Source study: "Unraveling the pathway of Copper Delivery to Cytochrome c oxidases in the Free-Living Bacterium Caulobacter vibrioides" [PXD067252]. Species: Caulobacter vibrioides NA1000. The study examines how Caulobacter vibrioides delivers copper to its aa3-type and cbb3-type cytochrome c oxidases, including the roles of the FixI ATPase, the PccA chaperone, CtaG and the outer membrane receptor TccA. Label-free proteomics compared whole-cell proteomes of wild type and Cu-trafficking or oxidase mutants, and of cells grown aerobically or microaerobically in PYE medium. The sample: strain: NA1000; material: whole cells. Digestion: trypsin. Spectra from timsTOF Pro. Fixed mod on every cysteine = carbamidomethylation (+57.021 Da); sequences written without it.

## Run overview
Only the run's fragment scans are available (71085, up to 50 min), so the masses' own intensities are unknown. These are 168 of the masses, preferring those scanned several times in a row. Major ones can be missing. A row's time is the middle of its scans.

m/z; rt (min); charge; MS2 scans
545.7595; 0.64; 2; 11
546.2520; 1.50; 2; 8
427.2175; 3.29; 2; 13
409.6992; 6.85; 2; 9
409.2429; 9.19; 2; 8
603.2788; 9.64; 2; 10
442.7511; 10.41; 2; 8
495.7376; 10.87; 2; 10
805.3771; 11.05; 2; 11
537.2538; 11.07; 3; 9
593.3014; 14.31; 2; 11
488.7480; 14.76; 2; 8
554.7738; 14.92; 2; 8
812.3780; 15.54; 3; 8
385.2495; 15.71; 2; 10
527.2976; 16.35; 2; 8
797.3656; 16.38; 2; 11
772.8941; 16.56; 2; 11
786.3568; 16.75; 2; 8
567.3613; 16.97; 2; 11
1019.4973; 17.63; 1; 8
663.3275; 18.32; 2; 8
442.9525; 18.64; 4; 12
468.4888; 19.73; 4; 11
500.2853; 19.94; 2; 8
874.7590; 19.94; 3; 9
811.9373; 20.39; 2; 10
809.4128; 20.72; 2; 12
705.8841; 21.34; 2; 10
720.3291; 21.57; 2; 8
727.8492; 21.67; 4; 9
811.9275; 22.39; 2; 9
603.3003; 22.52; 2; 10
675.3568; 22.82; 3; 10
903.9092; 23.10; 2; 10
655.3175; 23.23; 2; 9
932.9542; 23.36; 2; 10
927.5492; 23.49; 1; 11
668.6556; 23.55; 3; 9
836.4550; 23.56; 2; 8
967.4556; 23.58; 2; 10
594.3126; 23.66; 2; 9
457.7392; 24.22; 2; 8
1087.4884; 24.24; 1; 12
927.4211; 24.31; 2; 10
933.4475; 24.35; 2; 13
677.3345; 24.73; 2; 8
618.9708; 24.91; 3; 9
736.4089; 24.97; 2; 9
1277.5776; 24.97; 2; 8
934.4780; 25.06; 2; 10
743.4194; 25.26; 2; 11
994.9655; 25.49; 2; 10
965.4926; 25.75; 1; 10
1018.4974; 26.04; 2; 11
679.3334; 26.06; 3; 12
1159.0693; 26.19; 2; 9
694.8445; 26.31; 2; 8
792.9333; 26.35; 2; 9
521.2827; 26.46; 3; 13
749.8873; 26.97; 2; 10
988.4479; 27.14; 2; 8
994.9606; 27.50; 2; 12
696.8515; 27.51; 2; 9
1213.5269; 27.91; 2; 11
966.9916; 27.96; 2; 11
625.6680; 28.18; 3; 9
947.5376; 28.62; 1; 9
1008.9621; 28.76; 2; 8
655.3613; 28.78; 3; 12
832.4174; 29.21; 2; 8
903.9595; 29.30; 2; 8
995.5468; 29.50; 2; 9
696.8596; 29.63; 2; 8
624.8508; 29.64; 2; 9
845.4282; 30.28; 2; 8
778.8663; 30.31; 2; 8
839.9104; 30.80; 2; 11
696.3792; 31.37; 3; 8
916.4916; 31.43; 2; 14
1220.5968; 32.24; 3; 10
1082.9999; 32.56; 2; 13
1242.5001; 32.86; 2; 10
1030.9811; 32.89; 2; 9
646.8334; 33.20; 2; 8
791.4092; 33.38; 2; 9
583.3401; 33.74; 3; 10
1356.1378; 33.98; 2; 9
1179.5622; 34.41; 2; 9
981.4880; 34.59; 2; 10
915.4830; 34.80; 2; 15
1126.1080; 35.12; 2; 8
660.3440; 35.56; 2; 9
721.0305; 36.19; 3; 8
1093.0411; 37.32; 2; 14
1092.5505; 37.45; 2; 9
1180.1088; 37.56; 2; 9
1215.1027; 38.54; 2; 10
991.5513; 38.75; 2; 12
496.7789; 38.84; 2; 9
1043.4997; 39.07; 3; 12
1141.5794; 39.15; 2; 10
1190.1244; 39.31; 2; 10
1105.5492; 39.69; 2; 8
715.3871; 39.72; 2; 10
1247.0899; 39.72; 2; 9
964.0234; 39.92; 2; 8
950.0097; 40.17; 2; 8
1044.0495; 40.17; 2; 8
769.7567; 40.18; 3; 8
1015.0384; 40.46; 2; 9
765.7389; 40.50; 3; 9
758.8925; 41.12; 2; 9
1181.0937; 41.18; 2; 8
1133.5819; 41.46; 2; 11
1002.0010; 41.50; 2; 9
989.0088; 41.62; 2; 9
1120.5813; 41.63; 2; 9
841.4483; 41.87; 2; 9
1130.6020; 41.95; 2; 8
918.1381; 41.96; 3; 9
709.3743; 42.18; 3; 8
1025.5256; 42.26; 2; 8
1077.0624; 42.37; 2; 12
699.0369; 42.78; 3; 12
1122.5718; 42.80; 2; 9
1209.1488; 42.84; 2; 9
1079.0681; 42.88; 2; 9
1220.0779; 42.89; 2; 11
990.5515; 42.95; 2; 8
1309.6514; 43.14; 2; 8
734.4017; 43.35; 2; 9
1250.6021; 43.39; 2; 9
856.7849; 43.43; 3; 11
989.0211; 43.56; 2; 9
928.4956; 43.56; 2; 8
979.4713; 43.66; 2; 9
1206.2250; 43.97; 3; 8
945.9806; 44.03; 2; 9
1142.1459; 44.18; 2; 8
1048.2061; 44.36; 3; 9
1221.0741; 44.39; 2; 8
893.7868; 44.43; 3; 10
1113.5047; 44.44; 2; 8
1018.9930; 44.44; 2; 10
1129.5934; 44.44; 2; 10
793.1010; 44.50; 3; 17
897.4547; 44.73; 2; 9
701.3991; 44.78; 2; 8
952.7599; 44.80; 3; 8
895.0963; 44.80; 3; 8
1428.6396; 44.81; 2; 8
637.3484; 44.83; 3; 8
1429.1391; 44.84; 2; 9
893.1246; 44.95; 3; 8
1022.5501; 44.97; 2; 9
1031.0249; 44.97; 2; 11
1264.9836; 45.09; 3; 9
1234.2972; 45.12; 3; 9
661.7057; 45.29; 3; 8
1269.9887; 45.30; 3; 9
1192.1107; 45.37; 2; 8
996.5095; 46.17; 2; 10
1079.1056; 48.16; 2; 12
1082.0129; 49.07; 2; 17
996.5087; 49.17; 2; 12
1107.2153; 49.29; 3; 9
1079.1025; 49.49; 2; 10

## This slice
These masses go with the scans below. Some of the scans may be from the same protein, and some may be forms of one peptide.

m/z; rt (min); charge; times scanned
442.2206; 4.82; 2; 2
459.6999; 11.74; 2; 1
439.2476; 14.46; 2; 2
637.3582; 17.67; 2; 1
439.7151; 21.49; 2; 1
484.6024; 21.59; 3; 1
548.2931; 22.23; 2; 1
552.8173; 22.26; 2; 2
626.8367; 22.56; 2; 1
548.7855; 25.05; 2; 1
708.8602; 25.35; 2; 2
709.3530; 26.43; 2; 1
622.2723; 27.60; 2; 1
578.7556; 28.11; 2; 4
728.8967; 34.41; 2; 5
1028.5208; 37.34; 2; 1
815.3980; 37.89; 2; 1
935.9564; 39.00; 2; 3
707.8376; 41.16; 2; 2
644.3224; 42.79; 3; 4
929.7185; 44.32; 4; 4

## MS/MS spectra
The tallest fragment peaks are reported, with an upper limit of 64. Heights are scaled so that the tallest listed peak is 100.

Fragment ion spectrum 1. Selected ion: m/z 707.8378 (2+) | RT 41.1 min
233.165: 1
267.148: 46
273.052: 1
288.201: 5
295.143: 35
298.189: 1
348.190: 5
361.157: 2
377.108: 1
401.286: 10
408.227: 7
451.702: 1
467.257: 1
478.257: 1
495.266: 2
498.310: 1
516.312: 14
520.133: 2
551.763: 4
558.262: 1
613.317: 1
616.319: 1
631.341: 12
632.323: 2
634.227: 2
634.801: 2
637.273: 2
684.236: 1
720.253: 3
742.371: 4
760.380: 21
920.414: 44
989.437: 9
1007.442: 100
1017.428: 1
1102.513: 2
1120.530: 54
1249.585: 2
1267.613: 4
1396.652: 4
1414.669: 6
Best hit: FFLSCEDDLLR
P(correct): 99%
Runners-up: none found
From: Protein translocase subunit SecA (secA, B8H392)
Labelled peaks:
233.165: 1 <unknown>
267.148: 46 <a2>
273.052: 1 <unknown>
288.201: 5 <y2>
295.143: 35 <b2>
298.189: 1 <unknown>
348.190: 5 <int(FLS)>
361.157: 2 <unknown>
377.108: 1 <int(SCE)>
401.286: 10 <y3>
408.227: 7 <b3>
451.702: 1 <y7-H2O++>
467.257: 1 <unknown>
478.257: 1 <unknown>
495.266: 2 <b4>
498.310: 1 <unknown>
516.312: 14 <y4>
520.133: 2 <int(CEDD)>
551.763: 4 <y9-H2O++>
558.262: 1 <unknown>
613.317: 1 <unknown>
616.319: 1 <unknown>
631.341: 12 <y5>
632.323: 2 <unknown>
634.227: 2 <unknown>
634.801: 2 <unknown>
637.273: 2 <b5-H2O>
684.236: 1 <unknown>
720.253: 3 <unknown>
742.371: 4 <y6-H2O>
760.380: 21 <y6>
920.414: 44 <y7>
989.437: 9 <y8-H2O>
1007.442: 100 <y8>
1017.428: 1 <unknown>
1102.513: 2 <y9-H2O>
1120.530: 54 <y9>
1249.585: 2 <y10-H2O>
1267.613: 4 <unknown>
1396.652: 4 <unknown>
1414.669: 6 <parent>

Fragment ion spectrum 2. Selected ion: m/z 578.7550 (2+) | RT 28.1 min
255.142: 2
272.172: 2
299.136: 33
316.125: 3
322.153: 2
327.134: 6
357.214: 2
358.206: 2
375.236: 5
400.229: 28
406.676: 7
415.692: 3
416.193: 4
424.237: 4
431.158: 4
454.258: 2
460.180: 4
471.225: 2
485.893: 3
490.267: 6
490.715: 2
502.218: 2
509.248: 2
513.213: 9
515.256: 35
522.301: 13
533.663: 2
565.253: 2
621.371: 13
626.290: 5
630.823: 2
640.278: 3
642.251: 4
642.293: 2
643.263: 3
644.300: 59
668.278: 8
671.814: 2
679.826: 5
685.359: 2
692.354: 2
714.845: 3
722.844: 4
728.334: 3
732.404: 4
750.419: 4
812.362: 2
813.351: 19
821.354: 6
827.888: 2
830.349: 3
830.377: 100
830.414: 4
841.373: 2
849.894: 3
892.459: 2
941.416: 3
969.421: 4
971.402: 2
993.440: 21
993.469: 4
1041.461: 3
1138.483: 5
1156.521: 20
Best hit: YYWEDGAPR
P(correct): 99%
Runners-up: none found
From: Outer membrane protein (CCNA_03669, A0A0H3CC64)
Labelled peaks:
255.142: 2 <y2-NH3>
272.172: 2 <y2>
299.136: 33 <a2>
316.125: 3 <unknown>
322.153: 2 <unknown>
327.134: 6 <b2>
357.214: 2 <unknown>
358.206: 2 <unknown>
375.236: 5 <unknown>
400.229: 28 <y4>
406.676: 7 <unknown>
415.692: 3 <y7++>
416.193: 4 <unknown>
424.237: 4 <unknown>
431.158: 4 <int(WED)>
454.258: 2 <unknown>
460.180: 4 <unknown>
471.225: 2 <unknown>
485.893: 3 <unknown>
490.267: 6 <unknown>
490.715: 2 <unknown>
502.218: 2 <unknown>
509.248: 2 <unknown>
513.213: 9 <b3>
515.256: 35 <y5>
522.301: 13 <unknown>
533.663: 2 <unknown>
565.253: 2 <unknown>
621.371: 13 <unknown>
626.290: 5 <y6-H2O>
630.823: 2 <unknown>
640.278: 3 <unknown>
642.251: 4 <b4>
642.293: 2 <unknown>
643.263: 3 <unknown>
644.300: 59 <y6>
668.278: 8 <unknown>
671.814: 2 <unknown>
679.826: 5 <unknown>
685.359: 2 <unknown>
692.354: 2 <unknown>
714.845: 3 <unknown>
722.844: 4 <unknown>
728.334: 3 <unknown>
732.404: 4 <unknown>
750.419: 4 <unknown>
812.362: 2 <y7-H2O>
813.351: 19 <y7-NH3>
821.354: 6 <unknown>
827.888: 2 <unknown>
830.349: 3 <unknown>
830.377: 100 <y7>
830.414: 4 <unknown>
841.373: 2 <unknown>
849.894: 3 <unknown>
892.459: 2 <unknown>
941.416: 3 <unknown>
969.421: 4 <unknown>
971.402: 2 <unknown>
993.440: 21 <y8>
993.469: 4 <unknown>
1041.461: 3 <unknown>
1138.483: 5 <unknown>
1156.521: 20 <unknown>

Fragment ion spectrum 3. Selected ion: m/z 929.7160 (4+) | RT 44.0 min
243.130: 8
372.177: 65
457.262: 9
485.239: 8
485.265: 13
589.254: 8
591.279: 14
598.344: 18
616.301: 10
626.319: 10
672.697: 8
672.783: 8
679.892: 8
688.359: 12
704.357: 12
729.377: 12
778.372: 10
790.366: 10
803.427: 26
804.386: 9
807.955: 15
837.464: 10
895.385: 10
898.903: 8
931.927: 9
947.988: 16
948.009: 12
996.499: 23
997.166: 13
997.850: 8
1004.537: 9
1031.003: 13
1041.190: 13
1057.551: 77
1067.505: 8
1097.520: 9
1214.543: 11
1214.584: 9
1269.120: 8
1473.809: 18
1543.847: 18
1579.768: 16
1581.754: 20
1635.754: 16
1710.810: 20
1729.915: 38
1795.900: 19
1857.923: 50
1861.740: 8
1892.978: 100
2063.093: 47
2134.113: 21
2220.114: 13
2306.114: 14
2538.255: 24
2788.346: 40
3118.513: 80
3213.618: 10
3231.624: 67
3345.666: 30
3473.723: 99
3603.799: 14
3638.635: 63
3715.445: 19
Best hit: IEEILMSGGHLAEDSAGLYDAANVSVVHHVNQALR
P(correct): 90%
Runners-up: none found
From: Protein translocase subunit SecA (secA, B8H392)
Labelled peaks:
243.130: 8 <b2>
372.177: 65 <b3>
457.262: 9 <unknown>
485.239: 8 <unknown>
485.265: 13 <b4>
589.254: 8 <unknown>
591.279: 14 <unknown>
598.344: 18 <b5>
616.301: 10 <unknown>
626.319: 10 <b12++>
672.697: 8 <unknown>
672.783: 8 <unknown>
679.892: 8 <y12++>
688.359: 12 <y19+++>
704.357: 12 <unknown>
729.377: 12 <b6>
778.372: 10 <unknown>
790.366: 10 <unknown>
803.427: 26 <unknown>
804.386: 9 <unknown>
807.955: 15 <y15++>
837.464: 10 <y7>
895.385: 10 <unknown>
898.903: 8 <unknown>
931.927: 9 <unknown>
947.988: 16 <unknown>
948.009: 12 <unknown>
996.499: 23 <y29+++>
997.166: 13 <unknown>
997.850: 8 <unknown>
1004.537: 9 <unknown>
1031.003: 13 <unknown>
1041.190: 13 <unknown>
1057.551: 77 <unknown>
1067.505: 8 <b10>
1097.520: 9 <unknown>
1214.543: 11 <unknown>
1214.584: 9 <unknown>
1269.120: 8 <unknown>
1473.809: 18 <unknown>
1543.847: 18 <y14>
1579.768: 16 <unknown>
1581.754: 20 <unknown>
1635.754: 16 <b16-H2O>
1710.810: 20 <b17>
1729.915: 38 <y16>
1795.900: 19 <unknown>
1857.923: 50 <unknown>
1861.740: 8 <unknown>
1892.978: 100 <y17>
2063.093: 47 <y19>
2134.113: 21 <y20>
2220.114: 13 <unknown>
2306.114: 14 <unknown>
2538.255: 24 <unknown>
2788.346: 40 <unknown>
3118.513: 80 <y30>
3213.618: 10 <y31-H2O>
3231.624: 67 <y31>
3345.666: 30 <unknown>
3473.723: 99 <y33>
3603.799: 14 <unknown>
3638.635: 63 <unknown>
3715.445: 19 <unknown>

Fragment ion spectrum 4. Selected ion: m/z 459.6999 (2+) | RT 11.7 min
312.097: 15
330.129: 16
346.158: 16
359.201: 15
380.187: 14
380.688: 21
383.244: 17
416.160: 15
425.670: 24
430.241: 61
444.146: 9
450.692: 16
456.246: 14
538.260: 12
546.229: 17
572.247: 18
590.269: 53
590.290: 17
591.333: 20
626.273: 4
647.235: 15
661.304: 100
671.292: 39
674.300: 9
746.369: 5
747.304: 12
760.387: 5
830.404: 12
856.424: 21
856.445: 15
Best hit: CPACASPR
P(correct): 99%
Runners-up: none found
From: DNA polymerase IV (dinB, Q9A5I1)
Labelled peaks:
312.097: 15 <unknown>
330.129: 16 <unknown>
346.158: 16 <unknown>
359.201: 15 <y3>
380.187: 14 <unknown>
380.688: 21 <unknown>
383.244: 17 <unknown>
416.160: 15 <int(CASP)>
425.670: 24 <unknown>
430.241: 61 <y4>
444.146: 9 <unknown>
450.692: 16 <parent-H2O++>
456.246: 14 <unknown>
538.260: 12 <unknown>
546.229: 17 <unknown>
572.247: 18 <unknown>
590.269: 53 <y5>
590.290: 17 <unknown>
591.333: 20 <unknown>
626.273: 4 <unknown>
647.235: 15 <b6>
661.304: 100 <y6>
671.292: 39 <unknown>
674.300: 9 <unknown>
746.369: 5 <unknown>
747.304: 12 <unknown>
760.387: 5 <unknown>
830.404: 12 <unknown>
856.424: 21 <unknown>
856.445: 15 <unknown>

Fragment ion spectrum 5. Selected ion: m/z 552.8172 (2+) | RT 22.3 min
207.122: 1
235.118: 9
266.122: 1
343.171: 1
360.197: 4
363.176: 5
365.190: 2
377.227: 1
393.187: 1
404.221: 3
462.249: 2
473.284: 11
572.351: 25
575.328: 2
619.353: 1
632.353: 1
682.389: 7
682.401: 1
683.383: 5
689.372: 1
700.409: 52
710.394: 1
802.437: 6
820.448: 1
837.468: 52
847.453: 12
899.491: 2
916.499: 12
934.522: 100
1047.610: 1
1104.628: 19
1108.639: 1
Best hit: GIPHQVLNAR
P(correct): 99%
Runners-up: none found
From: Protein translocase subunit SecA (secA, B8H392)
Labelled peaks:
207.122: 1 <unknown>
235.118: 9 <int(PH)>
266.122: 1 <unknown>
343.171: 1 <y3-NH3>
360.197: 4 <y3>
363.176: 5 <int(PHQ)>
365.190: 2 <int(HQV)>
377.227: 1 <unknown>
393.187: 1 <unknown>
404.221: 3 <unknown>
462.249: 2 <int(PHQV)>
473.284: 11 <y4>
572.351: 25 <y5>
575.328: 2 <int(PHQVL)>
619.353: 1 <unknown>
632.353: 1 <b6>
682.389: 7 <unknown>
682.401: 1 <unknown>
683.383: 5 <y6-NH3>
689.372: 1 <int(PHQVLN)>
700.409: 52 <y6>
710.394: 1 <unknown>
802.437: 6 <unknown>
820.448: 1 <y7-NH3>
837.468: 52 <y7>
847.453: 12 <unknown>
899.491: 2 <unknown>
916.499: 12 <unknown>
934.522: 100 <y8>
1047.610: 1 <y9>
1104.628: 19 <parent>
1108.639: 1 <unknown>

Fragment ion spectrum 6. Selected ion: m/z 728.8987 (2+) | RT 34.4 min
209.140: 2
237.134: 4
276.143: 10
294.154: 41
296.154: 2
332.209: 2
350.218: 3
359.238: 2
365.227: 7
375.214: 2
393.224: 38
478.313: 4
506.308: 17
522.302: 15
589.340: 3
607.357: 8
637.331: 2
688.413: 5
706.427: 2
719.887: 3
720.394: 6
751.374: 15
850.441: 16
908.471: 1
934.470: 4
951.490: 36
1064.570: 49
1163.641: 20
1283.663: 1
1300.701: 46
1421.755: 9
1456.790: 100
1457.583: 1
Best hit: GVHVITVNDYLAR
P(correct): 99%
Runners-up: none found
From: Protein translocase subunit SecA (secA, B8H392)
Labelled peaks:
209.140: 2 <int(VH-CO)>
237.134: 4 <int(VH)>
276.143: 10 <b3-H2O>
294.154: 41 <b3>
296.154: 2 <unknown>
332.209: 2 <unknown>
350.218: 3 <int(HVI)>
359.238: 2 <y3>
365.227: 7 <a4>
375.214: 2 <b4-H2O>
393.224: 38 <b4>
478.313: 4 <a5>
506.308: 17 <b5>
522.302: 15 <y4>
589.340: 3 <b6-H2O>
607.357: 8 <b6>
637.331: 2 <y5>
688.413: 5 <b7-H2O>
706.427: 2 <b7>
719.887: 3 <parent-H2O++>
720.394: 6 <unknown>
751.374: 15 <y6>
850.441: 16 <y7>
908.471: 1 <unknown>
934.470: 4 <y8-NH3>
951.490: 36 <y8>
1064.570: 49 <y9>
1163.641: 20 <y10>
1283.663: 1 <y11-NH3>
1300.701: 46 <y11>
1421.755: 9 <unknown>
1456.790: 100 <parent>
1457.583: 1 <unknown>

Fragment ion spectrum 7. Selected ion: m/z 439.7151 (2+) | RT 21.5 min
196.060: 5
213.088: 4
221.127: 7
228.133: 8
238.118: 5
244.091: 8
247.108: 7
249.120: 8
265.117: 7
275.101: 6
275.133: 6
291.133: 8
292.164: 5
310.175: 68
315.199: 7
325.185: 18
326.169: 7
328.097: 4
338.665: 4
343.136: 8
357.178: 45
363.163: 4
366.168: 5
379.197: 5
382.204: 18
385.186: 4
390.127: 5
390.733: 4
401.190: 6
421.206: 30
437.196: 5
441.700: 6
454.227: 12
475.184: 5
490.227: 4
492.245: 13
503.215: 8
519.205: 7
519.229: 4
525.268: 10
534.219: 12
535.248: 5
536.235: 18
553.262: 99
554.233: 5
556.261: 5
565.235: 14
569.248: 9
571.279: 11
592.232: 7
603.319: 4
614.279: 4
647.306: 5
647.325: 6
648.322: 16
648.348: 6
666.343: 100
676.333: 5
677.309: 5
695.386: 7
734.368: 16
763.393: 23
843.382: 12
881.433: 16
Best hit: DPLNEYK
P(correct): 90%
Runners-up: none found
From: Protein translocase subunit SecA (secA, B8H392)
Labelled peaks:
196.060: 5 <unknown>
213.088: 4 <b2>
221.127: 7 <unknown>
228.133: 8 <int(LN)>
238.118: 5 <unknown>
244.091: 8 <int(NE)>
247.108: 7 <unknown>
249.120: 8 <unknown>
265.117: 7 <unknown>
275.101: 6 <unknown>
275.133: 6 <unknown>
291.133: 8 <unknown>
292.164: 5 <y2-H2O>
310.175: 68 <y2>
315.199: 7 <unknown>
325.185: 18 <int(PLN)>
326.169: 7 <b3>
328.097: 4 <unknown>
338.665: 4 <unknown>
343.136: 8 <unknown>
357.178: 45 <int(LNE)>
363.163: 4 <unknown>
366.168: 5 <unknown>
379.197: 5 <unknown>
382.204: 18 <y6++>
385.186: 4 <unknown>
390.127: 5 <unknown>
390.733: 4 <unknown>
401.190: 6 <unknown>
421.206: 30 <y3-H2O>
437.196: 5 <unknown>
441.700: 6 <unknown>
454.227: 12 <int(PLNE)>
475.184: 5 <unknown>
490.227: 4 <unknown>
492.245: 13 <unknown>
503.215: 8 <unknown>
519.205: 7 <unknown>
519.229: 4 <unknown>
525.268: 10 <unknown>
534.219: 12 <unknown>
535.248: 5 <y4-H2O>
536.235: 18 <y4-NH3>
553.262: 99 <y4>
554.233: 5 <unknown>
556.261: 5 <unknown>
565.235: 14 <unknown>
569.248: 9 <b5>
571.279: 11 <unknown>
592.232: 7 <unknown>
603.319: 4 <unknown>
614.279: 4 <unknown>
647.306: 5 <unknown>
647.325: 6 <unknown>
648.322: 16 <unknown>
648.348: 6 <y5-H2O>
666.343: 100 <y5>
676.333: 5 <unknown>
677.309: 5 <unknown>
695.386: 7 <unknown>
734.368: 16 <unknown>
763.393: 23 <y6>
843.382: 12 <unknown>
881.433: 16 <unknown>

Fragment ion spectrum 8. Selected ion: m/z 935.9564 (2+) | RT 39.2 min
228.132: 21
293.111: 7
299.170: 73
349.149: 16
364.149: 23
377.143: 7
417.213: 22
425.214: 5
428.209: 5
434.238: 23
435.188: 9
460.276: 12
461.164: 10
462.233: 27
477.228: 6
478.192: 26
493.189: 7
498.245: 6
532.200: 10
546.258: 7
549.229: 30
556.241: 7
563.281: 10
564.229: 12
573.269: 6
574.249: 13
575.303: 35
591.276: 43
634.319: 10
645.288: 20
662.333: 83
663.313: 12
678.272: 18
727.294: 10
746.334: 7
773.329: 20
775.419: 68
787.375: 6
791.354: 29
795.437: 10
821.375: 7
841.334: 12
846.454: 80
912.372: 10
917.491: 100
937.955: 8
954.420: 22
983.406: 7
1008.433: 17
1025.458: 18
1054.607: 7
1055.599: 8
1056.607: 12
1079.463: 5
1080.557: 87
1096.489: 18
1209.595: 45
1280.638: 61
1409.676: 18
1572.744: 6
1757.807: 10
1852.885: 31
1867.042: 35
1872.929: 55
Best hit: INAYEAEYAALSDEALK
P(correct): 99%
Runners-up: none found
From: Protein translocase subunit SecA (secA, B8H392)
Labelled peaks:
228.132: 21 <b2>
293.111: 7 <int(YE)>
299.170: 73 <b3>
349.149: 16 <int(NAY)>
364.149: 23 <int(AYE)>
377.143: 7 <unknown>
417.213: 22 <unknown>
425.214: 5 <unknown>
428.209: 5 <unknown>
434.238: 23 <a4>
435.188: 9 <int(AYEA)>
460.276: 12 <y4>
461.164: 10 <unknown>
462.233: 27 <b4>
477.228: 6 <unknown>
478.192: 26 <int(NAYE)>
493.189: 7 <int(YEAE)>
498.245: 6 <unknown>
532.200: 10 <unknown>
546.258: 7 <unknown>
549.229: 30 <unknown>
556.241: 7 <unknown>
563.281: 10 <a5>
564.229: 12 <unknown>
573.269: 6 <b5-H2O>
574.249: 13 <b5-NH3>
575.303: 35 <y5>
591.276: 43 <b5>
634.319: 10 <unknown>
645.288: 20 <b6-NH3>
662.333: 83 <y6>
663.313: 12 <unknown>
678.272: 18 <unknown>
727.294: 10 <unknown>
746.334: 7 <unknown>
773.329: 20 <unknown>
775.419: 68 <y7>
787.375: 6 <unknown>
791.354: 29 <b7>
795.437: 10 <unknown>
821.375: 7 <unknown>
841.334: 12 <unknown>
846.454: 80 <y8>
912.372: 10 <unknown>
917.491: 100 <y9>
937.955: 8 <unknown>
954.420: 22 <b8>
983.406: 7 <unknown>
1008.433: 17 <b9-NH3>
1025.458: 18 <b9>
1054.607: 7 <unknown>
1055.599: 8 <unknown>
1056.607: 12 <unknown>
1079.463: 5 <b10-NH3>
1080.557: 87 <y10>
1096.489: 18 <b10>
1209.595: 45 <unknown>
1280.638: 61 <y12>
1409.676: 18 <y13>
1572.744: 6 <y14>
1757.807: 10 <y16>
1852.885: 31 <unknown>
1867.042: 35 <unknown>
1872.929: 55 <unknown>

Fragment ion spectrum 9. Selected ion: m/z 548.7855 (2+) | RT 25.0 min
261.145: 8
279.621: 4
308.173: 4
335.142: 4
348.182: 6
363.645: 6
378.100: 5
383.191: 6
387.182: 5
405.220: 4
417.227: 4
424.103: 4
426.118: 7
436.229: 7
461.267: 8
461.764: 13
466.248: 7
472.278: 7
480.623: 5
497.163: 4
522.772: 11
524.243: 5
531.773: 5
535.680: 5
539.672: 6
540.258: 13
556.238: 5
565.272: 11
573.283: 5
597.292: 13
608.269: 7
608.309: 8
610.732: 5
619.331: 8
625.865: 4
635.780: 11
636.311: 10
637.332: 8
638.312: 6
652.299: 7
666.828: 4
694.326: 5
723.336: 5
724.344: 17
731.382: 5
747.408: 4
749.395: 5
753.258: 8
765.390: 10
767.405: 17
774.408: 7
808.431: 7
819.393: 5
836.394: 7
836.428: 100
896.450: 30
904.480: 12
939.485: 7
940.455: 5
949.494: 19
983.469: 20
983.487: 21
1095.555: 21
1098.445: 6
Best hit: LSEGLHQAIE
P(correct): 99%
Runners-up: none found
From: Protein translocase subunit SecA (secA, B8H392)
Labelled peaks:
261.145: 8 <y2>
279.621: 4 <unknown>
308.173: 4 <int(GLH)>
335.142: 4 <unknown>
348.182: 6 <unknown>
363.645: 6 <unknown>
378.100: 5 <unknown>
383.191: 6 <unknown>
387.182: 5 <unknown>
405.220: 4 <unknown>
417.227: 4 <unknown>
424.103: 4 <unknown>
426.118: 7 <unknown>
436.229: 7 <int(GLHQ)>
461.267: 8 <unknown>
461.764: 13 <unknown>
466.248: 7 <unknown>
472.278: 7 <unknown>
480.623: 5 <unknown>
497.163: 4 <unknown>
522.772: 11 <unknown>
524.243: 5 <unknown>
531.773: 5 <unknown>
535.680: 5 <unknown>
539.672: 6 <unknown>
540.258: 13 <unknown>
556.238: 5 <unknown>
565.272: 11 <unknown>
573.283: 5 <unknown>
597.292: 13 <unknown>
608.269: 7 <unknown>
608.309: 8 <unknown>
610.732: 5 <unknown>
619.331: 8 <unknown>
625.865: 4 <unknown>
635.780: 11 <unknown>
636.311: 10 <unknown>
637.332: 8 <b6>
638.312: 6 <unknown>
652.299: 7 <unknown>
666.828: 4 <unknown>
694.326: 5 <unknown>
723.336: 5 <unknown>
724.344: 17 <unknown>
731.382: 5 <unknown>
747.408: 4 <unknown>
749.395: 5 <y7-H2O>
753.258: 8 <unknown>
765.390: 10 <b7>
767.405: 17 <y7>
774.408: 7 <unknown>
808.431: 7 <a8>
819.393: 5 <b8-NH3>
836.394: 7 <unknown>
836.428: 100 <b8>
896.450: 30 <y8>
904.480: 12 <unknown>
939.485: 7 <unknown>
940.455: 5 <unknown>
949.494: 19 <unknown>
983.469: 20 <unknown>
983.487: 21 <y9>
1095.555: 21 <unknown>
1098.445: 6 <unknown>

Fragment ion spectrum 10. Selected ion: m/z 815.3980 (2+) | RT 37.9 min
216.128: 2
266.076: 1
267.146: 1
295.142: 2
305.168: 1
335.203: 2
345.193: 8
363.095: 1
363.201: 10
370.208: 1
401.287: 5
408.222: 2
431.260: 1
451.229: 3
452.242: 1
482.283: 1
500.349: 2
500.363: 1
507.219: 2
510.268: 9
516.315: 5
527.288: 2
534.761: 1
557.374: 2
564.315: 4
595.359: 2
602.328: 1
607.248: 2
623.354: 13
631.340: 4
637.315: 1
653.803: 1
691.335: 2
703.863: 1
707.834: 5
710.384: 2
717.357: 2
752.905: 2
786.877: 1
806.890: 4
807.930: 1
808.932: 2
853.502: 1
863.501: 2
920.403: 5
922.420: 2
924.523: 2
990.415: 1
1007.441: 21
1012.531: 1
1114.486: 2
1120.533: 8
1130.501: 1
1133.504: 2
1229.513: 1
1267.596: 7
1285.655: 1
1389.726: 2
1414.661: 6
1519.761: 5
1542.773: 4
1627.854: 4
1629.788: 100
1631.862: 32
Against scan 1, this peptide measures about 215.12 Da heavier. Shared peaks include that scan's y3, y4, y5, y7, y8 and y9. Shifted by that mass: scan 1's b2 to 510.268 (b4 here), b3 to 623.354 (b5 here), b4 to 710.384 (b6 here).
Best hit: SKFFLSCEDDLLR
P(correct): 99%
Runners-up: none found
From: Protein translocase subunit SecA (secA, B8H392)
Labelled peaks:
216.128: 2 <unknown>
266.076: 1 <unknown>
267.146: 1 <unknown>
295.142: 2 <unknown>
305.168: 1 <unknown>
335.203: 2 <a3>
345.193: 8 <b3-H2O>
363.095: 1 <unknown>
363.201: 10 <b3>
370.208: 1 <unknown>
401.287: 5 <y3>
408.222: 2 <unknown>
431.260: 1 <unknown>
451.229: 3 <unknown>
452.242: 1 <unknown>
482.283: 1 <unknown>
500.349: 2 <unknown>
500.363: 1 <unknown>
507.219: 2 <unknown>
510.268: 9 <b4>
516.315: 5 <y4>
527.288: 2 <unknown>
534.761: 1 <unknown>
557.374: 2 <unknown>
564.315: 4 <unknown>
595.359: 2 <a5>
602.328: 1 <unknown>
607.248: 2 <unknown>
623.354: 13 <b5>
631.340: 4 <y5>
637.315: 1 <unknown>
653.803: 1 <unknown>
691.335: 2 <unknown>
703.863: 1 <unknown>
707.834: 5 <y11++>
710.384: 2 <b6>
717.357: 2 <unknown>
752.905: 2 <unknown>
786.877: 1 <unknown>
806.890: 4 <parent-NH3++>
807.930: 1 <unknown>
808.932: 2 <unknown>
853.502: 1 <unknown>
863.501: 2 <unknown>
920.403: 5 <y7>
922.420: 2 <unknown>
924.523: 2 <unknown>
990.415: 1 <y8-NH3>
1007.441: 21 <y8>
1012.531: 1 <unknown>
1114.486: 2 <b9>
1120.533: 8 <y9>
1130.501: 1 <unknown>
1133.504: 2 <unknown>
1229.513: 1 <b10>
1267.596: 7 <y10>
1285.655: 1 <unknown>
1389.726: 2 <unknown>
1414.661: 6 <y11>
1519.761: 5 <unknown>
1542.773: 4 <y12>
1627.854: 4 <unknown>
1629.788: 100 <parent>
1631.862: 32 <unknown>

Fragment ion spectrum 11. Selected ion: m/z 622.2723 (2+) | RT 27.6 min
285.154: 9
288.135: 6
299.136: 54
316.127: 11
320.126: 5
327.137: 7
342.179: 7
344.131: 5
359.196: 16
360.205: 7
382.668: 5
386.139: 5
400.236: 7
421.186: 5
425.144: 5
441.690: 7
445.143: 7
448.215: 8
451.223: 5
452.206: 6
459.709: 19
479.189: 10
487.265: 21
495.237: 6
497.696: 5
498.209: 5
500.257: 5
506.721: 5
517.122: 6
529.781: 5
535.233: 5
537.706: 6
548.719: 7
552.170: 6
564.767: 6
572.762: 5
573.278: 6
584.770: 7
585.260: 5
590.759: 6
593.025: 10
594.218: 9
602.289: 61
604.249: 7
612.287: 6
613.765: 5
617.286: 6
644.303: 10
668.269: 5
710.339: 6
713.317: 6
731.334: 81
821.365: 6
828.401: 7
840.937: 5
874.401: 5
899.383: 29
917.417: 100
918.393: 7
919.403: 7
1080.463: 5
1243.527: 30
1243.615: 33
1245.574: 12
Relative to scan 2, this peptide measures about 87.03 Da heavier. Shared peaks include that scan's b2. Shifted by that mass: scan 2's y4 to 487.265 (y5 here), y5 to 602.289 (y6 here), y6 to 731.334 (y7 here), y7 to 917.417 (y8 here), y8 to 1080.463 (y9 here).
Best hit: YYWEDGAPRS
P(correct): 99%
Runners-up: none found
From: Outer membrane protein (CCNA_03669, A0A0H3CC64)
Labelled peaks:
285.154: 9 <unknown>
288.135: 6 <unknown>
299.136: 54 <a2>
316.127: 11 <unknown>
320.126: 5 <unknown>
327.137: 7 <b2>
342.179: 7 <y3-NH3>
344.131: 5 <unknown>
359.196: 16 <unknown>
360.205: 7 <unknown>
382.668: 5 <unknown>
386.139: 5 <unknown>
400.236: 7 <unknown>
421.186: 5 <unknown>
425.144: 5 <unknown>
441.690: 7 <unknown>
445.143: 7 <unknown>
448.215: 8 <unknown>
451.223: 5 <unknown>
452.206: 6 <unknown>
459.709: 19 <unknown>
479.189: 10 <unknown>
487.265: 21 <y5>
495.237: 6 <unknown>
497.696: 5 <unknown>
498.209: 5 <unknown>
500.257: 5 <unknown>
506.721: 5 <unknown>
517.122: 6 <unknown>
529.781: 5 <unknown>
535.233: 5 <unknown>
537.706: 6 <unknown>
548.719: 7 <unknown>
552.170: 6 <unknown>
564.767: 6 <unknown>
572.762: 5 <unknown>
573.278: 6 <unknown>
584.770: 7 <unknown>
585.260: 5 <y6-NH3>
590.759: 6 <unknown>
593.025: 10 <unknown>
594.218: 9 <int(YWED)>
602.289: 61 <y6>
604.249: 7 <unknown>
612.287: 6 <unknown>
613.765: 5 <parent-NH3++>
617.286: 6 <unknown>
644.303: 10 <unknown>
668.269: 5 <unknown>
710.339: 6 <unknown>
713.317: 6 <y7-H2O>
731.334: 81 <y7>
821.365: 6 <unknown>
828.401: 7 <unknown>
840.937: 5 <unknown>
874.401: 5 <unknown>
899.383: 29 <unknown>
917.417: 100 <y8>
918.393: 7 <unknown>
919.403: 7 <unknown>
1080.463: 5 <y9>
1243.527: 30 <unknown>
1243.615: 33 <unknown>
1245.574: 12 <unknown>

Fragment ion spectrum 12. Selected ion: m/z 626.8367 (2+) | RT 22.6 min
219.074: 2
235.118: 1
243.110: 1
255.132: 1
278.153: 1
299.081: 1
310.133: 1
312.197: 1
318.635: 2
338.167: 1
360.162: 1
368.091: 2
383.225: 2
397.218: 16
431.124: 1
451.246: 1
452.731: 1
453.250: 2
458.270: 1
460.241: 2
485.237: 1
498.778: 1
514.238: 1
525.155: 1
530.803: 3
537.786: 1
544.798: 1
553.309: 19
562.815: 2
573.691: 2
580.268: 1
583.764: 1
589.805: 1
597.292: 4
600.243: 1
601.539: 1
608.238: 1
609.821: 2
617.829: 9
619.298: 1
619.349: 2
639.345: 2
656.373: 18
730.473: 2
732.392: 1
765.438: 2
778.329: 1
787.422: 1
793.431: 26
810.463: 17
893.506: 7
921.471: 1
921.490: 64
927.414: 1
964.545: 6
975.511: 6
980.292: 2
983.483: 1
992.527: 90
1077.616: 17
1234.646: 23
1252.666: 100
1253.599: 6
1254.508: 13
Compared with scan 9, the neutral mass is about 156.10 Da heavier. Recurring here: scan 9's y9. Shifted by that mass: scan 9's b6 to 793.431 (b7 here), b7 to 921.490 (b8 here), b8 to 992.527 (b9 here).
Best hit: RLSEGLHQAIE
P(correct): 99%
Runners-up: none found
From: Protein translocase subunit SecA (secA, B8H392)
Labelled peaks:
219.074: 2 <unknown>
235.118: 1 <unknown>
243.110: 1 <unknown>
255.132: 1 <unknown>
278.153: 1 <unknown>
299.081: 1 <unknown>
310.133: 1 <unknown>
312.197: 1 <unknown>
318.635: 2 <unknown>
338.167: 1 <unknown>
360.162: 1 <unknown>
368.091: 2 <unknown>
383.225: 2 <unknown>
397.218: 16 <b7++>
431.124: 1 <unknown>
451.246: 1 <unknown>
452.731: 1 <b8-NH3++>
453.250: 2 <unknown>
458.270: 1 <unknown>
460.241: 2 <y4>
485.237: 1 <unknown>
498.778: 1 <unknown>
514.238: 1 <unknown>
525.155: 1 <unknown>
530.803: 3 <unknown>
537.786: 1 <unknown>
544.798: 1 <b10-NH3++>
553.309: 19 <b10++>
562.815: 2 <unknown>
573.691: 2 <unknown>
580.268: 1 <y5-NH3>
583.764: 1 <unknown>
589.805: 1 <unknown>
597.292: 4 <unknown>
600.243: 1 <unknown>
601.539: 1 <unknown>
608.238: 1 <unknown>
609.821: 2 <unknown>
617.829: 9 <parent-H2O++>
619.298: 1 <unknown>
619.349: 2 <unknown>
639.345: 2 <b6-NH3>
656.373: 18 <b6>
730.473: 2 <unknown>
732.392: 1 <unknown>
765.438: 2 <a7>
778.329: 1 <unknown>
787.422: 1 <unknown>
793.431: 26 <b7>
810.463: 17 <unknown>
893.506: 7 <unknown>
921.471: 1 <unknown>
921.490: 64 <b8>
927.414: 1 <unknown>
964.545: 6 <unknown>
975.511: 6 <unknown>
980.292: 2 <unknown>
983.483: 1 <y9>
992.527: 90 <b9>
1077.616: 17 <unknown>
1234.646: 23 <unknown>
1252.666: 100 <parent>
1253.599: 6 <unknown>
1254.508: 13 <unknown>

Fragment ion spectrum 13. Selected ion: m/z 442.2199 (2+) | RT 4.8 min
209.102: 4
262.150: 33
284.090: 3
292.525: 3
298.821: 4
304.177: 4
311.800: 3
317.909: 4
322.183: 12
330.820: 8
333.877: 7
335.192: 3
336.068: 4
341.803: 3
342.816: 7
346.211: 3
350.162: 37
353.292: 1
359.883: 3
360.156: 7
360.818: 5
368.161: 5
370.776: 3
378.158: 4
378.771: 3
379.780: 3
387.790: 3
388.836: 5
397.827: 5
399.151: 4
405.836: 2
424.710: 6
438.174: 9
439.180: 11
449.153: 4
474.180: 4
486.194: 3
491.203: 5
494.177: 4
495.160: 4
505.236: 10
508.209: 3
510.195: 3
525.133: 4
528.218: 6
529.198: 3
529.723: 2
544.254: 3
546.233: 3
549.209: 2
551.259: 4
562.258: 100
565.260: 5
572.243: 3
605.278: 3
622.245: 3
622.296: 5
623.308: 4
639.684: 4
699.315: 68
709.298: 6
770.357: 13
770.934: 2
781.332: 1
Best hit: LAHGQDSR
P(correct): 99%
Runners-up: none found
From: DNA polymerase IV (dinB, Q9A5I1)
Labelled peaks:
209.102: 4 <int(AH)>
262.150: 33 <y2>
284.090: 3 <unknown>
292.525: 3 <unknown>
298.821: 4 <unknown>
304.177: 4 <b3-H2O>
311.800: 3 <unknown>
317.909: 4 <unknown>
322.183: 12 <b3>
330.820: 8 <unknown>
333.877: 7 <unknown>
335.192: 3 <unknown>
336.068: 4 <unknown>
341.803: 3 <unknown>
342.816: 7 <unknown>
346.211: 3 <unknown>
350.162: 37 <y6++>
353.292: 1 <unknown>
359.883: 3 <unknown>
360.156: 7 <y3-NH3>
360.818: 5 <unknown>
368.161: 5 <unknown>
370.776: 3 <unknown>
378.158: 4 <unknown>
378.771: 3 <unknown>
379.780: 3 <unknown>
387.790: 3 <unknown>
388.836: 5 <unknown>
397.827: 5 <unknown>
399.151: 4 <unknown>
405.836: 2 <unknown>
424.710: 6 <unknown>
438.174: 9 <int(HGQD)>
439.180: 11 <unknown>
449.153: 4 <unknown>
474.180: 4 <unknown>
486.194: 3 <unknown>
491.203: 5 <unknown>
494.177: 4 <unknown>
495.160: 4 <unknown>
505.236: 10 <y4>
508.209: 3 <unknown>
510.195: 3 <unknown>
525.133: 4 <unknown>
528.218: 6 <unknown>
529.198: 3 <unknown>
529.723: 2 <unknown>
544.254: 3 <y5-H2O>
546.233: 3 <unknown>
549.209: 2 <unknown>
551.259: 4 <unknown>
562.258: 100 <y5>
565.260: 5 <unknown>
572.243: 3 <unknown>
605.278: 3 <unknown>
622.245: 3 <unknown>
622.296: 5 <b6>
623.308: 4 <unknown>
639.684: 4 <unknown>
699.315: 68 <y6>
709.298: 6 <unknown>
770.357: 13 <y7>
770.934: 2 <unknown>
781.332: 1 <unknown>

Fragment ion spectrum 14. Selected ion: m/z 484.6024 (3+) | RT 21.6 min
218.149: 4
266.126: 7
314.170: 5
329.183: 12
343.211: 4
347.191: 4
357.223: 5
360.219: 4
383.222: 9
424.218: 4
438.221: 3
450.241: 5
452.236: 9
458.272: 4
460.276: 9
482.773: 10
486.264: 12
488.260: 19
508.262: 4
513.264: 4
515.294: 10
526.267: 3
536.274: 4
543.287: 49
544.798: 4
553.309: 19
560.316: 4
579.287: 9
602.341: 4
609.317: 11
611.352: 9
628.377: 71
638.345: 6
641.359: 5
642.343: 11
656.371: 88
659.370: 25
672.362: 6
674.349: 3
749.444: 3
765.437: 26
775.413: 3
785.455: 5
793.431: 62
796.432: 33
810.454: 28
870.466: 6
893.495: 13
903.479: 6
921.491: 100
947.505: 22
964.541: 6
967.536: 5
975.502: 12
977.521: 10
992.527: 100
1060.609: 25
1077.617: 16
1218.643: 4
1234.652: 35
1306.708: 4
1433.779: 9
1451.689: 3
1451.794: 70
Against scan 12, this peptide measures about 199.13 Da heavier. Recurring here: scan 12's b6, b7, b8, b9 and b10++. Moved by the same mass: that scan's y4 to 659.370 (y6 here).
Best hit: RLSEGLHQAIEAK
P(correct): 99%
Runners-up: none found
From: Protein translocase subunit SecA (secA, B8H392)
Labelled peaks:
218.149: 4 <y2>
266.126: 7 <int(HQ)>
314.170: 5 <int(AIE)>
329.183: 12 <y3-H2O>
343.211: 4 <unknown>
347.191: 4 <y3>
357.223: 5 <b3>
360.219: 4 <unknown>
383.222: 9 <unknown>
424.218: 4 <unknown>
438.221: 3 <unknown>
450.241: 5 <int(LHQA)>
452.236: 9 <unknown>
458.272: 4 <a4>
460.276: 9 <y4>
482.773: 10 <unknown>
486.264: 12 <b4>
488.260: 19 <unknown>
508.262: 4 <unknown>
513.264: 4 <unknown>
515.294: 10 <a5>
526.267: 3 <unknown>
536.274: 4 <unknown>
543.287: 49 <b5>
544.798: 4 <b10-NH3++>
553.309: 19 <b10++>
560.316: 4 <unknown>
579.287: 9 <unknown>
602.341: 4 <unknown>
609.317: 11 <b11-NH3++>
611.352: 9 <unknown>
628.377: 71 <a6>
638.345: 6 <unknown>
641.359: 5 <y6-H2O>
642.343: 11 <y6-NH3>
656.371: 88 <b6>
659.370: 25 <y6>
672.362: 6 <unknown>
674.349: 3 <unknown>
749.444: 3 <unknown>
765.437: 26 <a7>
775.413: 3 <b7-H2O>
785.455: 5 <unknown>
793.431: 62 <b7>
796.432: 33 <y7>
810.454: 28 <unknown>
870.466: 6 <unknown>
893.495: 13 <a8>
903.479: 6 <b8-H2O>
921.491: 100 <b8>
947.505: 22 <unknown>
964.541: 6 <unknown>
967.536: 5 <unknown>
975.502: 12 <b9-NH3>
977.521: 10 <unknown>
992.527: 100 <b9>
1060.609: 25 <unknown>
1077.617: 16 <unknown>
1218.643: 4 <unknown>
1234.652: 35 <b11>
1306.708: 4 <unknown>
1433.779: 9 <unknown>
1451.689: 3 <unknown>
1451.794: 70 <parent>

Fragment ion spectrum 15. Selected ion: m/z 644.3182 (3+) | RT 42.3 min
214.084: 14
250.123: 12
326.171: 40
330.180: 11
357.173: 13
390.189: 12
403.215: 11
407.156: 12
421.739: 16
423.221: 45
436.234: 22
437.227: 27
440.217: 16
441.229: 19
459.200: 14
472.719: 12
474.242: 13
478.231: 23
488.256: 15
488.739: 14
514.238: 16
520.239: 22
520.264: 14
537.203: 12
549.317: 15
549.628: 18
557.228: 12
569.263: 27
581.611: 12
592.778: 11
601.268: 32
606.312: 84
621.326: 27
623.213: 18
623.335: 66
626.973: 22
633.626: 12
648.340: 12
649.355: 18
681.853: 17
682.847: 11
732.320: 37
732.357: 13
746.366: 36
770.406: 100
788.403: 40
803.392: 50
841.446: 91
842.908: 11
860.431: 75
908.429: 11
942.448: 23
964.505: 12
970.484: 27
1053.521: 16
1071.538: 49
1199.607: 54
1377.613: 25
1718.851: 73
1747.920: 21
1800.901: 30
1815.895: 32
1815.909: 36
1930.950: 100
Relative to scan 7, this peptide measures about 1052.52 Da heavier. Recurring here: that scan's b3. Shifted by that mass: that scan's y5 to 1718.851 (y14 here), y6 to 1815.909 (y15 here).
Best hit: DPLNEYKTEAFSLFEK
P(correct): 99%
Runners-up: none found
From: Protein translocase subunit SecA (secA, B8H392)
Labelled peaks:
214.084: 14 <unknown>
250.123: 12 <unknown>
326.171: 40 <b3>
330.180: 11 <unknown>
357.173: 13 <int(LNE)>
390.189: 12 <unknown>
403.215: 11 <unknown>
407.156: 12 <int(NEY)>
421.739: 16 <unknown>
423.221: 45 <y3>
436.234: 22 <unknown>
437.227: 27 <unknown>
440.217: 16 <b4>
441.229: 19 <unknown>
459.200: 14 <unknown>
472.719: 12 <b8-NH3++>
474.242: 13 <unknown>
478.231: 23 <unknown>
488.256: 15 <unknown>
488.739: 14 <unknown>
514.238: 16 <unknown>
520.239: 22 <int(LNEY)>
520.264: 14 <unknown>
537.203: 12 <unknown>
549.317: 15 <unknown>
549.628: 18 <unknown>
557.228: 12 <unknown>
569.263: 27 <b5>
581.611: 12 <unknown>
592.778: 11 <unknown>
601.268: 32 <unknown>
606.312: 84 <y5-NH3>
621.326: 27 <unknown>
623.213: 18 <unknown>
623.335: 66 <y5>
626.973: 22 <unknown>
633.626: 12 <unknown>
648.340: 12 <unknown>
649.355: 18 <unknown>
681.853: 17 <y11++>
682.847: 11 <unknown>
732.320: 37 <b6>
732.357: 13 <unknown>
746.366: 36 <y12++>
770.406: 100 <y6>
788.403: 40 <unknown>
803.392: 50 <y13++>
841.446: 91 <y7>
842.908: 11 <unknown>
860.431: 75 <b7>
908.429: 11 <unknown>
942.448: 23 <unknown>
964.505: 12 <unknown>
970.484: 27 <y8>
1053.521: 16 <y9-H2O>
1071.538: 49 <y9>
1199.607: 54 <y10>
1377.613: 25 <b12-H2O>
1718.851: 73 <y14>
1747.920: 21 <unknown>
1800.901: 30 <unknown>
1815.895: 32 <unknown>
1815.909: 36 <y15>
1930.950: 100 <parent>

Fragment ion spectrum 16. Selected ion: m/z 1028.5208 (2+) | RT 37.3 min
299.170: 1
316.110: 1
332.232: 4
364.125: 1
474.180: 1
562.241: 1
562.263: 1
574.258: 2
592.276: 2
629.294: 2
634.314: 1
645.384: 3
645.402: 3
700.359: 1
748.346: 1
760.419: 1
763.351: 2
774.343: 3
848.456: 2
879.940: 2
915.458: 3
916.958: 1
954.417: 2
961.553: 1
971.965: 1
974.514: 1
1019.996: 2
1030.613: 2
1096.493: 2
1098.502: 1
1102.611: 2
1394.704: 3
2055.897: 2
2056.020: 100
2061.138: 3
Relative to scan 8, this peptide measures about 185.13 Da heavier. Recurring here: that scan's b3, b8 and b10. Shifted by that mass: scan 8's y5 to 760.419 (y7 here), y9 to 1102.611 (y11 here).
Best hit: INAYEAEYAALSDEALKGK
P(correct): 90%
Runners-up: none found
From: Protein translocase subunit SecA (secA, B8H392)
Labelled peaks:
299.170: 1 <b3>
316.110: 1 <unknown>
332.232: 4 <y3>
364.125: 1 <unknown>
474.180: 1 <unknown>
562.241: 1 <unknown>
562.263: 1 <unknown>
574.258: 2 <b5-NH3>
592.276: 2 <unknown>
629.294: 2 <unknown>
634.314: 1 <unknown>
645.384: 3 <y6>
645.402: 3 <unknown>
700.359: 1 <unknown>
748.346: 1 <unknown>
760.419: 1 <y7>
763.351: 2 <unknown>
774.343: 3 <b7-NH3>
848.456: 2 <unknown>
879.940: 2 <unknown>
915.458: 3 <unknown>
916.958: 1 <unknown>
954.417: 2 <b8>
961.553: 1 <unknown>
971.965: 1 <y18++>
974.514: 1 <unknown>
1019.996: 2 <parent-NH3++>
1030.613: 2 <unknown>
1096.493: 2 <b10>
1098.502: 1 <unknown>
1102.611: 2 <y11>
1394.704: 3 <y13>
2055.897: 2 <unknown>
2056.020: 100 <parent>
2061.138: 3 <unknown>

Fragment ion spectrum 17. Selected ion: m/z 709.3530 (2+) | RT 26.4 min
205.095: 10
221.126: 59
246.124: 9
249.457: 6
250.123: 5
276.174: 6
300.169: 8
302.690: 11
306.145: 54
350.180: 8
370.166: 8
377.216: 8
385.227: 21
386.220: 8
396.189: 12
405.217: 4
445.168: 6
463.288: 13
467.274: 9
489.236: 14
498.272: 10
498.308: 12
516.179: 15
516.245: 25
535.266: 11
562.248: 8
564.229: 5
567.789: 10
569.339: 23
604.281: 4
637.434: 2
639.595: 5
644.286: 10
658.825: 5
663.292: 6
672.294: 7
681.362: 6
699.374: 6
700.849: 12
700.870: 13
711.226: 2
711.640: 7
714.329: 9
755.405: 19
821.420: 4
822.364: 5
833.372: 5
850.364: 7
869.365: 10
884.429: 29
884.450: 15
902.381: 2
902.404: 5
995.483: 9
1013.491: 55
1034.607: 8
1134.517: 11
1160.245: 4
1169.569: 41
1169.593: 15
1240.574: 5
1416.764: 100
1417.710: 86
Best hit: TFGVQ(deam)EGEAITHK
P(correct): 99%
Runners-up: none found
From: Protein translocase subunit SecA (secA, B8H392)
Labelled peaks:
205.095: 10 <int(FG)>
221.126: 59 <a2>
246.124: 9 <unknown>
249.457: 6 <unknown>
250.123: 5 <unknown>
276.174: 6 <unknown>
300.169: 8 <unknown>
302.690: 11 <unknown>
306.145: 54 <b3>
350.180: 8 <unknown>
370.166: 8 <unknown>
377.216: 8 <a4>
385.227: 21 <y3>
386.220: 8 <unknown>
396.189: 12 <unknown>
405.217: 4 <b4>
445.168: 6 <unknown>
463.288: 13 <unknown>
467.274: 9 <unknown>
489.236: 14 <unknown>
498.272: 10 <unknown>
498.308: 12 <y4>
516.179: 15 <unknown>
516.245: 25 <b5-H2O>
535.266: 11 <unknown>
562.248: 8 <unknown>
564.229: 5 <unknown>
567.789: 10 <unknown>
569.339: 23 <y5>
604.281: 4 <unknown>
637.434: 2 <unknown>
639.595: 5 <unknown>
644.286: 10 <unknown>
658.825: 5 <y12++>
663.292: 6 <b6>
672.294: 7 <unknown>
681.362: 6 <y6-NH3>
699.374: 6 <unknown>
700.849: 12 <parent-NH3++>
700.870: 13 <unknown>
711.226: 2 <unknown>
711.640: 7 <unknown>
714.329: 9 <unknown>
755.405: 19 <y7>
821.420: 4 <unknown>
822.364: 5 <unknown>
833.372: 5 <unknown>
850.364: 7 <unknown>
869.365: 10 <unknown>
884.429: 29 <unknown>
884.450: 15 <y8>
902.381: 2 <b9-H2O>
902.404: 5 <unknown>
995.483: 9 <y9-H2O>
1013.491: 55 <y9>
1034.607: 8 <unknown>
1134.517: 11 <b11>
1160.245: 4 <unknown>
1169.569: 41 <y11>
1169.593: 15 <unknown>
1240.574: 5 <unknown>
1416.764: 100 <unknown>
1417.710: 86 <unknown>

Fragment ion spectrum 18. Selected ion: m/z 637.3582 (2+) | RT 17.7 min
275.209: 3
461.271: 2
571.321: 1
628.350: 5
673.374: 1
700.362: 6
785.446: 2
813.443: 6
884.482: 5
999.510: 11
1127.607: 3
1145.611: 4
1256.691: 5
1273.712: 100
Best hit: ARLETEIADKK
P(correct): 99%
Runners-up: none found
From: Protein translocase subunit SecA (secA, B8H392)
Labelled peaks:
275.209: 3 <y2>
461.271: 2 <y4>
571.321: 1 <b5>
628.350: 5 <parent-H2O++>
673.374: 1 <unknown>
700.362: 6 <b6>
785.446: 2 <a7>
813.443: 6 <b7>
884.482: 5 <b8>
999.510: 11 <b9>
1127.607: 3 <b10>
1145.611: 4 <unknown>
1256.691: 5 <unknown>
1273.712: 100 <parent>

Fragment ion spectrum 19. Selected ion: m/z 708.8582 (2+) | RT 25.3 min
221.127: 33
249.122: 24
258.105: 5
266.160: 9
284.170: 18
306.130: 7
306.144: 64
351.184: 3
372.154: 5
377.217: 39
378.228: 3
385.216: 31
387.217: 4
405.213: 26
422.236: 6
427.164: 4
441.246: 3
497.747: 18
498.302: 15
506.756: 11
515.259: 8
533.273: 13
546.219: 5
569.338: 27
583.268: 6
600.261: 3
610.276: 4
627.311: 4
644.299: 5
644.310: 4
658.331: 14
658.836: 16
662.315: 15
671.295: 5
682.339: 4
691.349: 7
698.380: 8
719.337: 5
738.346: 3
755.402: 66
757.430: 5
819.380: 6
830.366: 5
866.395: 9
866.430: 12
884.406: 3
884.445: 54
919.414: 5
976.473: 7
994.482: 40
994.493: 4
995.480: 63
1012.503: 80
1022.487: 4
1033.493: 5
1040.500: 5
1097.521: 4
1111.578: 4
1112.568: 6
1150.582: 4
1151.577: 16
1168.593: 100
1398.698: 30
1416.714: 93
Against scan 17, the neutral mass is about 0.99 Da lighter. The peaks in common include scan 17's b3, b4, y3, y4, y5, y7 and y8. Shifted by that mass, divided by the ion's charge: that scan's b6 to 662.315, y9 to 1012.503, y11 to 1168.593, y12++ to 658.331.
Best hit: TFGVQEGEAITHK
P(correct): 99%
Runners-up: none found
From: Protein translocase subunit SecA (secA, B8H392)
Labelled peaks:
221.127: 33 <a2>
249.122: 24 <b2>
258.105: 5 <unknown>
266.160: 9 <y2-H2O>
284.170: 18 <y2>
306.130: 7 <unknown>
306.144: 64 <b3>
351.184: 3 <unknown>
372.154: 5 <unknown>
377.217: 39 <a4>
378.228: 3 <unknown>
385.216: 31 <y3>
387.217: 4 <unknown>
405.213: 26 <b4>
422.236: 6 <unknown>
427.164: 4 <unknown>
441.246: 3 <unknown>
497.747: 18 <y9-H2O++>
498.302: 15 <y4>
506.756: 11 <y9++>
515.259: 8 <b5-H2O>
533.273: 13 <b5>
546.219: 5 <unknown>
569.338: 27 <y5>
583.268: 6 <unknown>
600.261: 3 <unknown>
610.276: 4 <unknown>
627.311: 4 <unknown>
644.299: 5 <b6-H2O>
644.310: 4 <unknown>
658.331: 14 <y12++>
658.836: 16 <y12++ 13C>
662.315: 15 <b6>
671.295: 5 <unknown>
682.339: 4 <unknown>
691.349: 7 <unknown>
698.380: 8 <y6>
719.337: 5 <b7>
738.346: 3 <unknown>
755.402: 66 <y7>
757.430: 5 <unknown>
819.380: 6 <unknown>
830.366: 5 <b8-H2O>
866.395: 9 <unknown>
866.430: 12 <y8-H2O>
884.406: 3 <unknown>
884.445: 54 <y8>
919.414: 5 <b9>
976.473: 7 <unknown>
994.482: 40 <unknown>
994.493: 4 <y9-H2O>
995.480: 63 <y9-NH3>
1012.503: 80 <y9>
1022.487: 4 <unknown>
1033.493: 5 <unknown>
1040.500: 5 <unknown>
1097.521: 4 <unknown>
1111.578: 4 <y10>
1112.568: 6 <unknown>
1150.582: 4 <y11-H2O>
1151.577: 16 <y11-NH3>
1168.593: 100 <y11>
1398.698: 30 <unknown>
1416.714: 93 <parent>

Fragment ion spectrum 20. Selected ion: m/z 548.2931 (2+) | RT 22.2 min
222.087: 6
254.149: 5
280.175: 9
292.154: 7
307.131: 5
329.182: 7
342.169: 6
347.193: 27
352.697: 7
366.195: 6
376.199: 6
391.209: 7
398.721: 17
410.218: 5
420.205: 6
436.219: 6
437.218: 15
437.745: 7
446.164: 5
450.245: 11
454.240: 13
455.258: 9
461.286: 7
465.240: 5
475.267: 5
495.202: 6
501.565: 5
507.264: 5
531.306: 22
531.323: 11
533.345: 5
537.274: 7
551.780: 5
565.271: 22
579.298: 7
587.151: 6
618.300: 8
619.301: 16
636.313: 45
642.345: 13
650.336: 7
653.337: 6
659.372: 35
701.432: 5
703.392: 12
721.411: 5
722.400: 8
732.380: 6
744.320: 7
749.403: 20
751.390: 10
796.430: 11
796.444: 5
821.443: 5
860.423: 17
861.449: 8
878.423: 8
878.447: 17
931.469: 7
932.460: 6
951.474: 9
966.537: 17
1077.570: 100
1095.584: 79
Against scan 14, the neutral mass is about 356.21 Da lighter. Shared peaks include scan 14's y3, y6 and y7. Moved by the same mass: that scan's b7 to 437.218 (b4 here), b8 to 565.271 (b5 here), b9 to 636.313 (b6 here), b11 to 878.447 (b8 here).
Best hit: EGLHQAIEAK
P(correct): 99%
Runners-up: none found
From: Protein translocase subunit SecA (secA, B8H392)
Labelled peaks:
222.087: 6 <unknown>
254.149: 5 <unknown>
280.175: 9 <unknown>
292.154: 7 <unknown>
307.131: 5 <unknown>
329.182: 7 <y3-H2O>
342.169: 6 <unknown>
347.193: 27 <y3>
352.697: 7 <unknown>
366.195: 6 <b7-H2O++>
376.199: 6 <unknown>
391.209: 7 <unknown>
398.721: 17 <y7++>
410.218: 5 <unknown>
420.205: 6 <unknown>
436.219: 6 <unknown>
437.218: 15 <b4>
437.745: 7 <unknown>
446.164: 5 <unknown>
450.245: 11 <int(LHQA)>
454.240: 13 <unknown>
455.258: 9 <y8++>
461.286: 7 <unknown>
465.240: 5 <unknown>
475.267: 5 <y9-NH3++>
495.202: 6 <unknown>
501.565: 5 <unknown>
507.264: 5 <unknown>
531.306: 22 <y5>
531.323: 11 <unknown>
533.345: 5 <unknown>
537.274: 7 <unknown>
551.780: 5 <unknown>
565.271: 22 <b5>
579.298: 7 <unknown>
587.151: 6 <unknown>
618.300: 8 <b6-H2O>
619.301: 16 <unknown>
636.313: 45 <b6>
642.345: 13 <y6-NH3>
650.336: 7 <unknown>
653.337: 6 <unknown>
659.372: 35 <y6>
701.432: 5 <unknown>
703.392: 12 <unknown>
721.411: 5 <unknown>
722.400: 8 <unknown>
732.380: 6 <b7-NH3>
744.320: 7 <unknown>
749.403: 20 <b7>
751.390: 10 <unknown>
796.430: 11 <y7>
796.444: 5 <unknown>
821.443: 5 <unknown>
860.423: 17 <b8-H2O>
861.449: 8 <unknown>
878.423: 8 <unknown>
878.447: 17 <b8>
931.469: 7 <b9-H2O>
932.460: 6 <b9-NH3>
951.474: 9 <unknown>
966.537: 17 <y9>
1077.570: 100 <unknown>
1095.584: 79 <parent>

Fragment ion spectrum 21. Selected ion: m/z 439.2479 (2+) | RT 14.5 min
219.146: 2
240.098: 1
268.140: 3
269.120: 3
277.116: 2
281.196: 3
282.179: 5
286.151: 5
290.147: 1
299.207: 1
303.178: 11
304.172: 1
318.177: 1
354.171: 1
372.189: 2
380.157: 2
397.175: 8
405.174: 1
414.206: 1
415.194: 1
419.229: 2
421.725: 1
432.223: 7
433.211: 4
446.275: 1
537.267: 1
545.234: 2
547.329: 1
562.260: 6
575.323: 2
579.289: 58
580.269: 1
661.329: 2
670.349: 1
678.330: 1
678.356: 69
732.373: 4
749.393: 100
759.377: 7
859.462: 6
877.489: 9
Best hit: KAVFEQR
P(correct): 99%
Runners-up: none found
From: Protein translocase subunit SecA (secA, B8H392)
Labelled peaks:
219.146: 2 <unknown>
240.098: 1 <unknown>
268.140: 3 <unknown>
269.120: 3 <unknown>
277.116: 2 <int(FE)>
281.196: 3 <b3-H2O>
282.179: 5 <b3-NH3>
286.151: 5 <y2-NH3>
290.147: 1 <y4++>
299.207: 1 <b3>
303.178: 11 <y2>
304.172: 1 <unknown>
318.177: 1 <unknown>
354.171: 1 <unknown>
372.189: 2 <unknown>
380.157: 2 <unknown>
397.175: 8 <unknown>
405.174: 1 <int(FEQ)>
414.206: 1 <y3-H2O>
415.194: 1 <y3-NH3>
419.229: 2 <unknown>
421.725: 1 <unknown>
432.223: 7 <y3>
433.211: 4 <unknown>
446.275: 1 <b4>
537.267: 1 <unknown>
545.234: 2 <unknown>
547.329: 1 <unknown>
562.260: 6 <y4-NH3>
575.323: 2 <b5>
579.289: 58 <y4>
580.269: 1 <unknown>
661.329: 2 <y5-NH3>
670.349: 1 <unknown>
678.330: 1 <unknown>
678.356: 69 <y5>
732.373: 4 <y6-NH3>
749.393: 100 <y6>
759.377: 7 <unknown>
859.462: 6 <unknown>
877.489: 9 <parent>

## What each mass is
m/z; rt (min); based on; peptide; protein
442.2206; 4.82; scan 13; LAHGQDSR; dinB
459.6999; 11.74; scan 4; CPACASPR; dinB
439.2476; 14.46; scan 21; KAVFEQR; secA
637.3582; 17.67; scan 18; ARLETEIADKK; secA
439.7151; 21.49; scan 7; DPLNEYK; secA
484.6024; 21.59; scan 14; RLSEGLHQAIEAK; secA
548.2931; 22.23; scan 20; EGLHQAIEAK; secA
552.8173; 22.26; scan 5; GIPHQVLNAR; secA
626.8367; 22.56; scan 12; RLSEGLHQAIE; secA
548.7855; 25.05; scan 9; LSEGLHQAIE; secA
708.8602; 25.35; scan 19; TFGVQEGEAITHK; secA
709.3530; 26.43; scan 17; TFGVQ(deam)EGEAITHK; secA
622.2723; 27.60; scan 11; YYWEDGAPRS; Outer membrane protein (A0A0H3CC64)
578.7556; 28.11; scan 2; YYWEDGAPR; Outer membrane protein (A0A0H3CC64)
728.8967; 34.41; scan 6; GVHVITVNDYLAR; secA
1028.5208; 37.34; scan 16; INAYEAEYAALSDEALKGK; secA
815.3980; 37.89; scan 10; SKFFLSCEDDLLR; secA
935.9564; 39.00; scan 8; INAYEAEYAALSDEALK; secA
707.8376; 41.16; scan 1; FFLSCEDDLLR; secA
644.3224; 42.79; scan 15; DPLNEYKTEAFSLFEK; secA
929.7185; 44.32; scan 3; IEEILMSGGHLAEDSAGLYDAANVSVVHHVNQALR; secA

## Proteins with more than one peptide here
- Scans 1, 3, 5, 6, 7, 8, 9, 10, 12, 14, 15, 16, 17, 18, 19, 20 and 21: 16 peptides of Protein translocase subunit SecA (secA, B8H392). These scans cover residues 27-45, 124-136, 271-305, 338-350, 473-482, 547-557, 596-608, 621-633, 669-675 and 809-824 of its 923 residues.
- Scans 2 and 11: 2 peptides of Outer membrane protein (CCNA_03669, A0A0H3CC64). These scans cover residues 105-114 of its 114 residues.
- Scans 4 and 13: 2 peptides of DNA polymerase IV (dinB, Q9A5I1). These scans cover residues 4-11 and 243-250 of its 403 residues.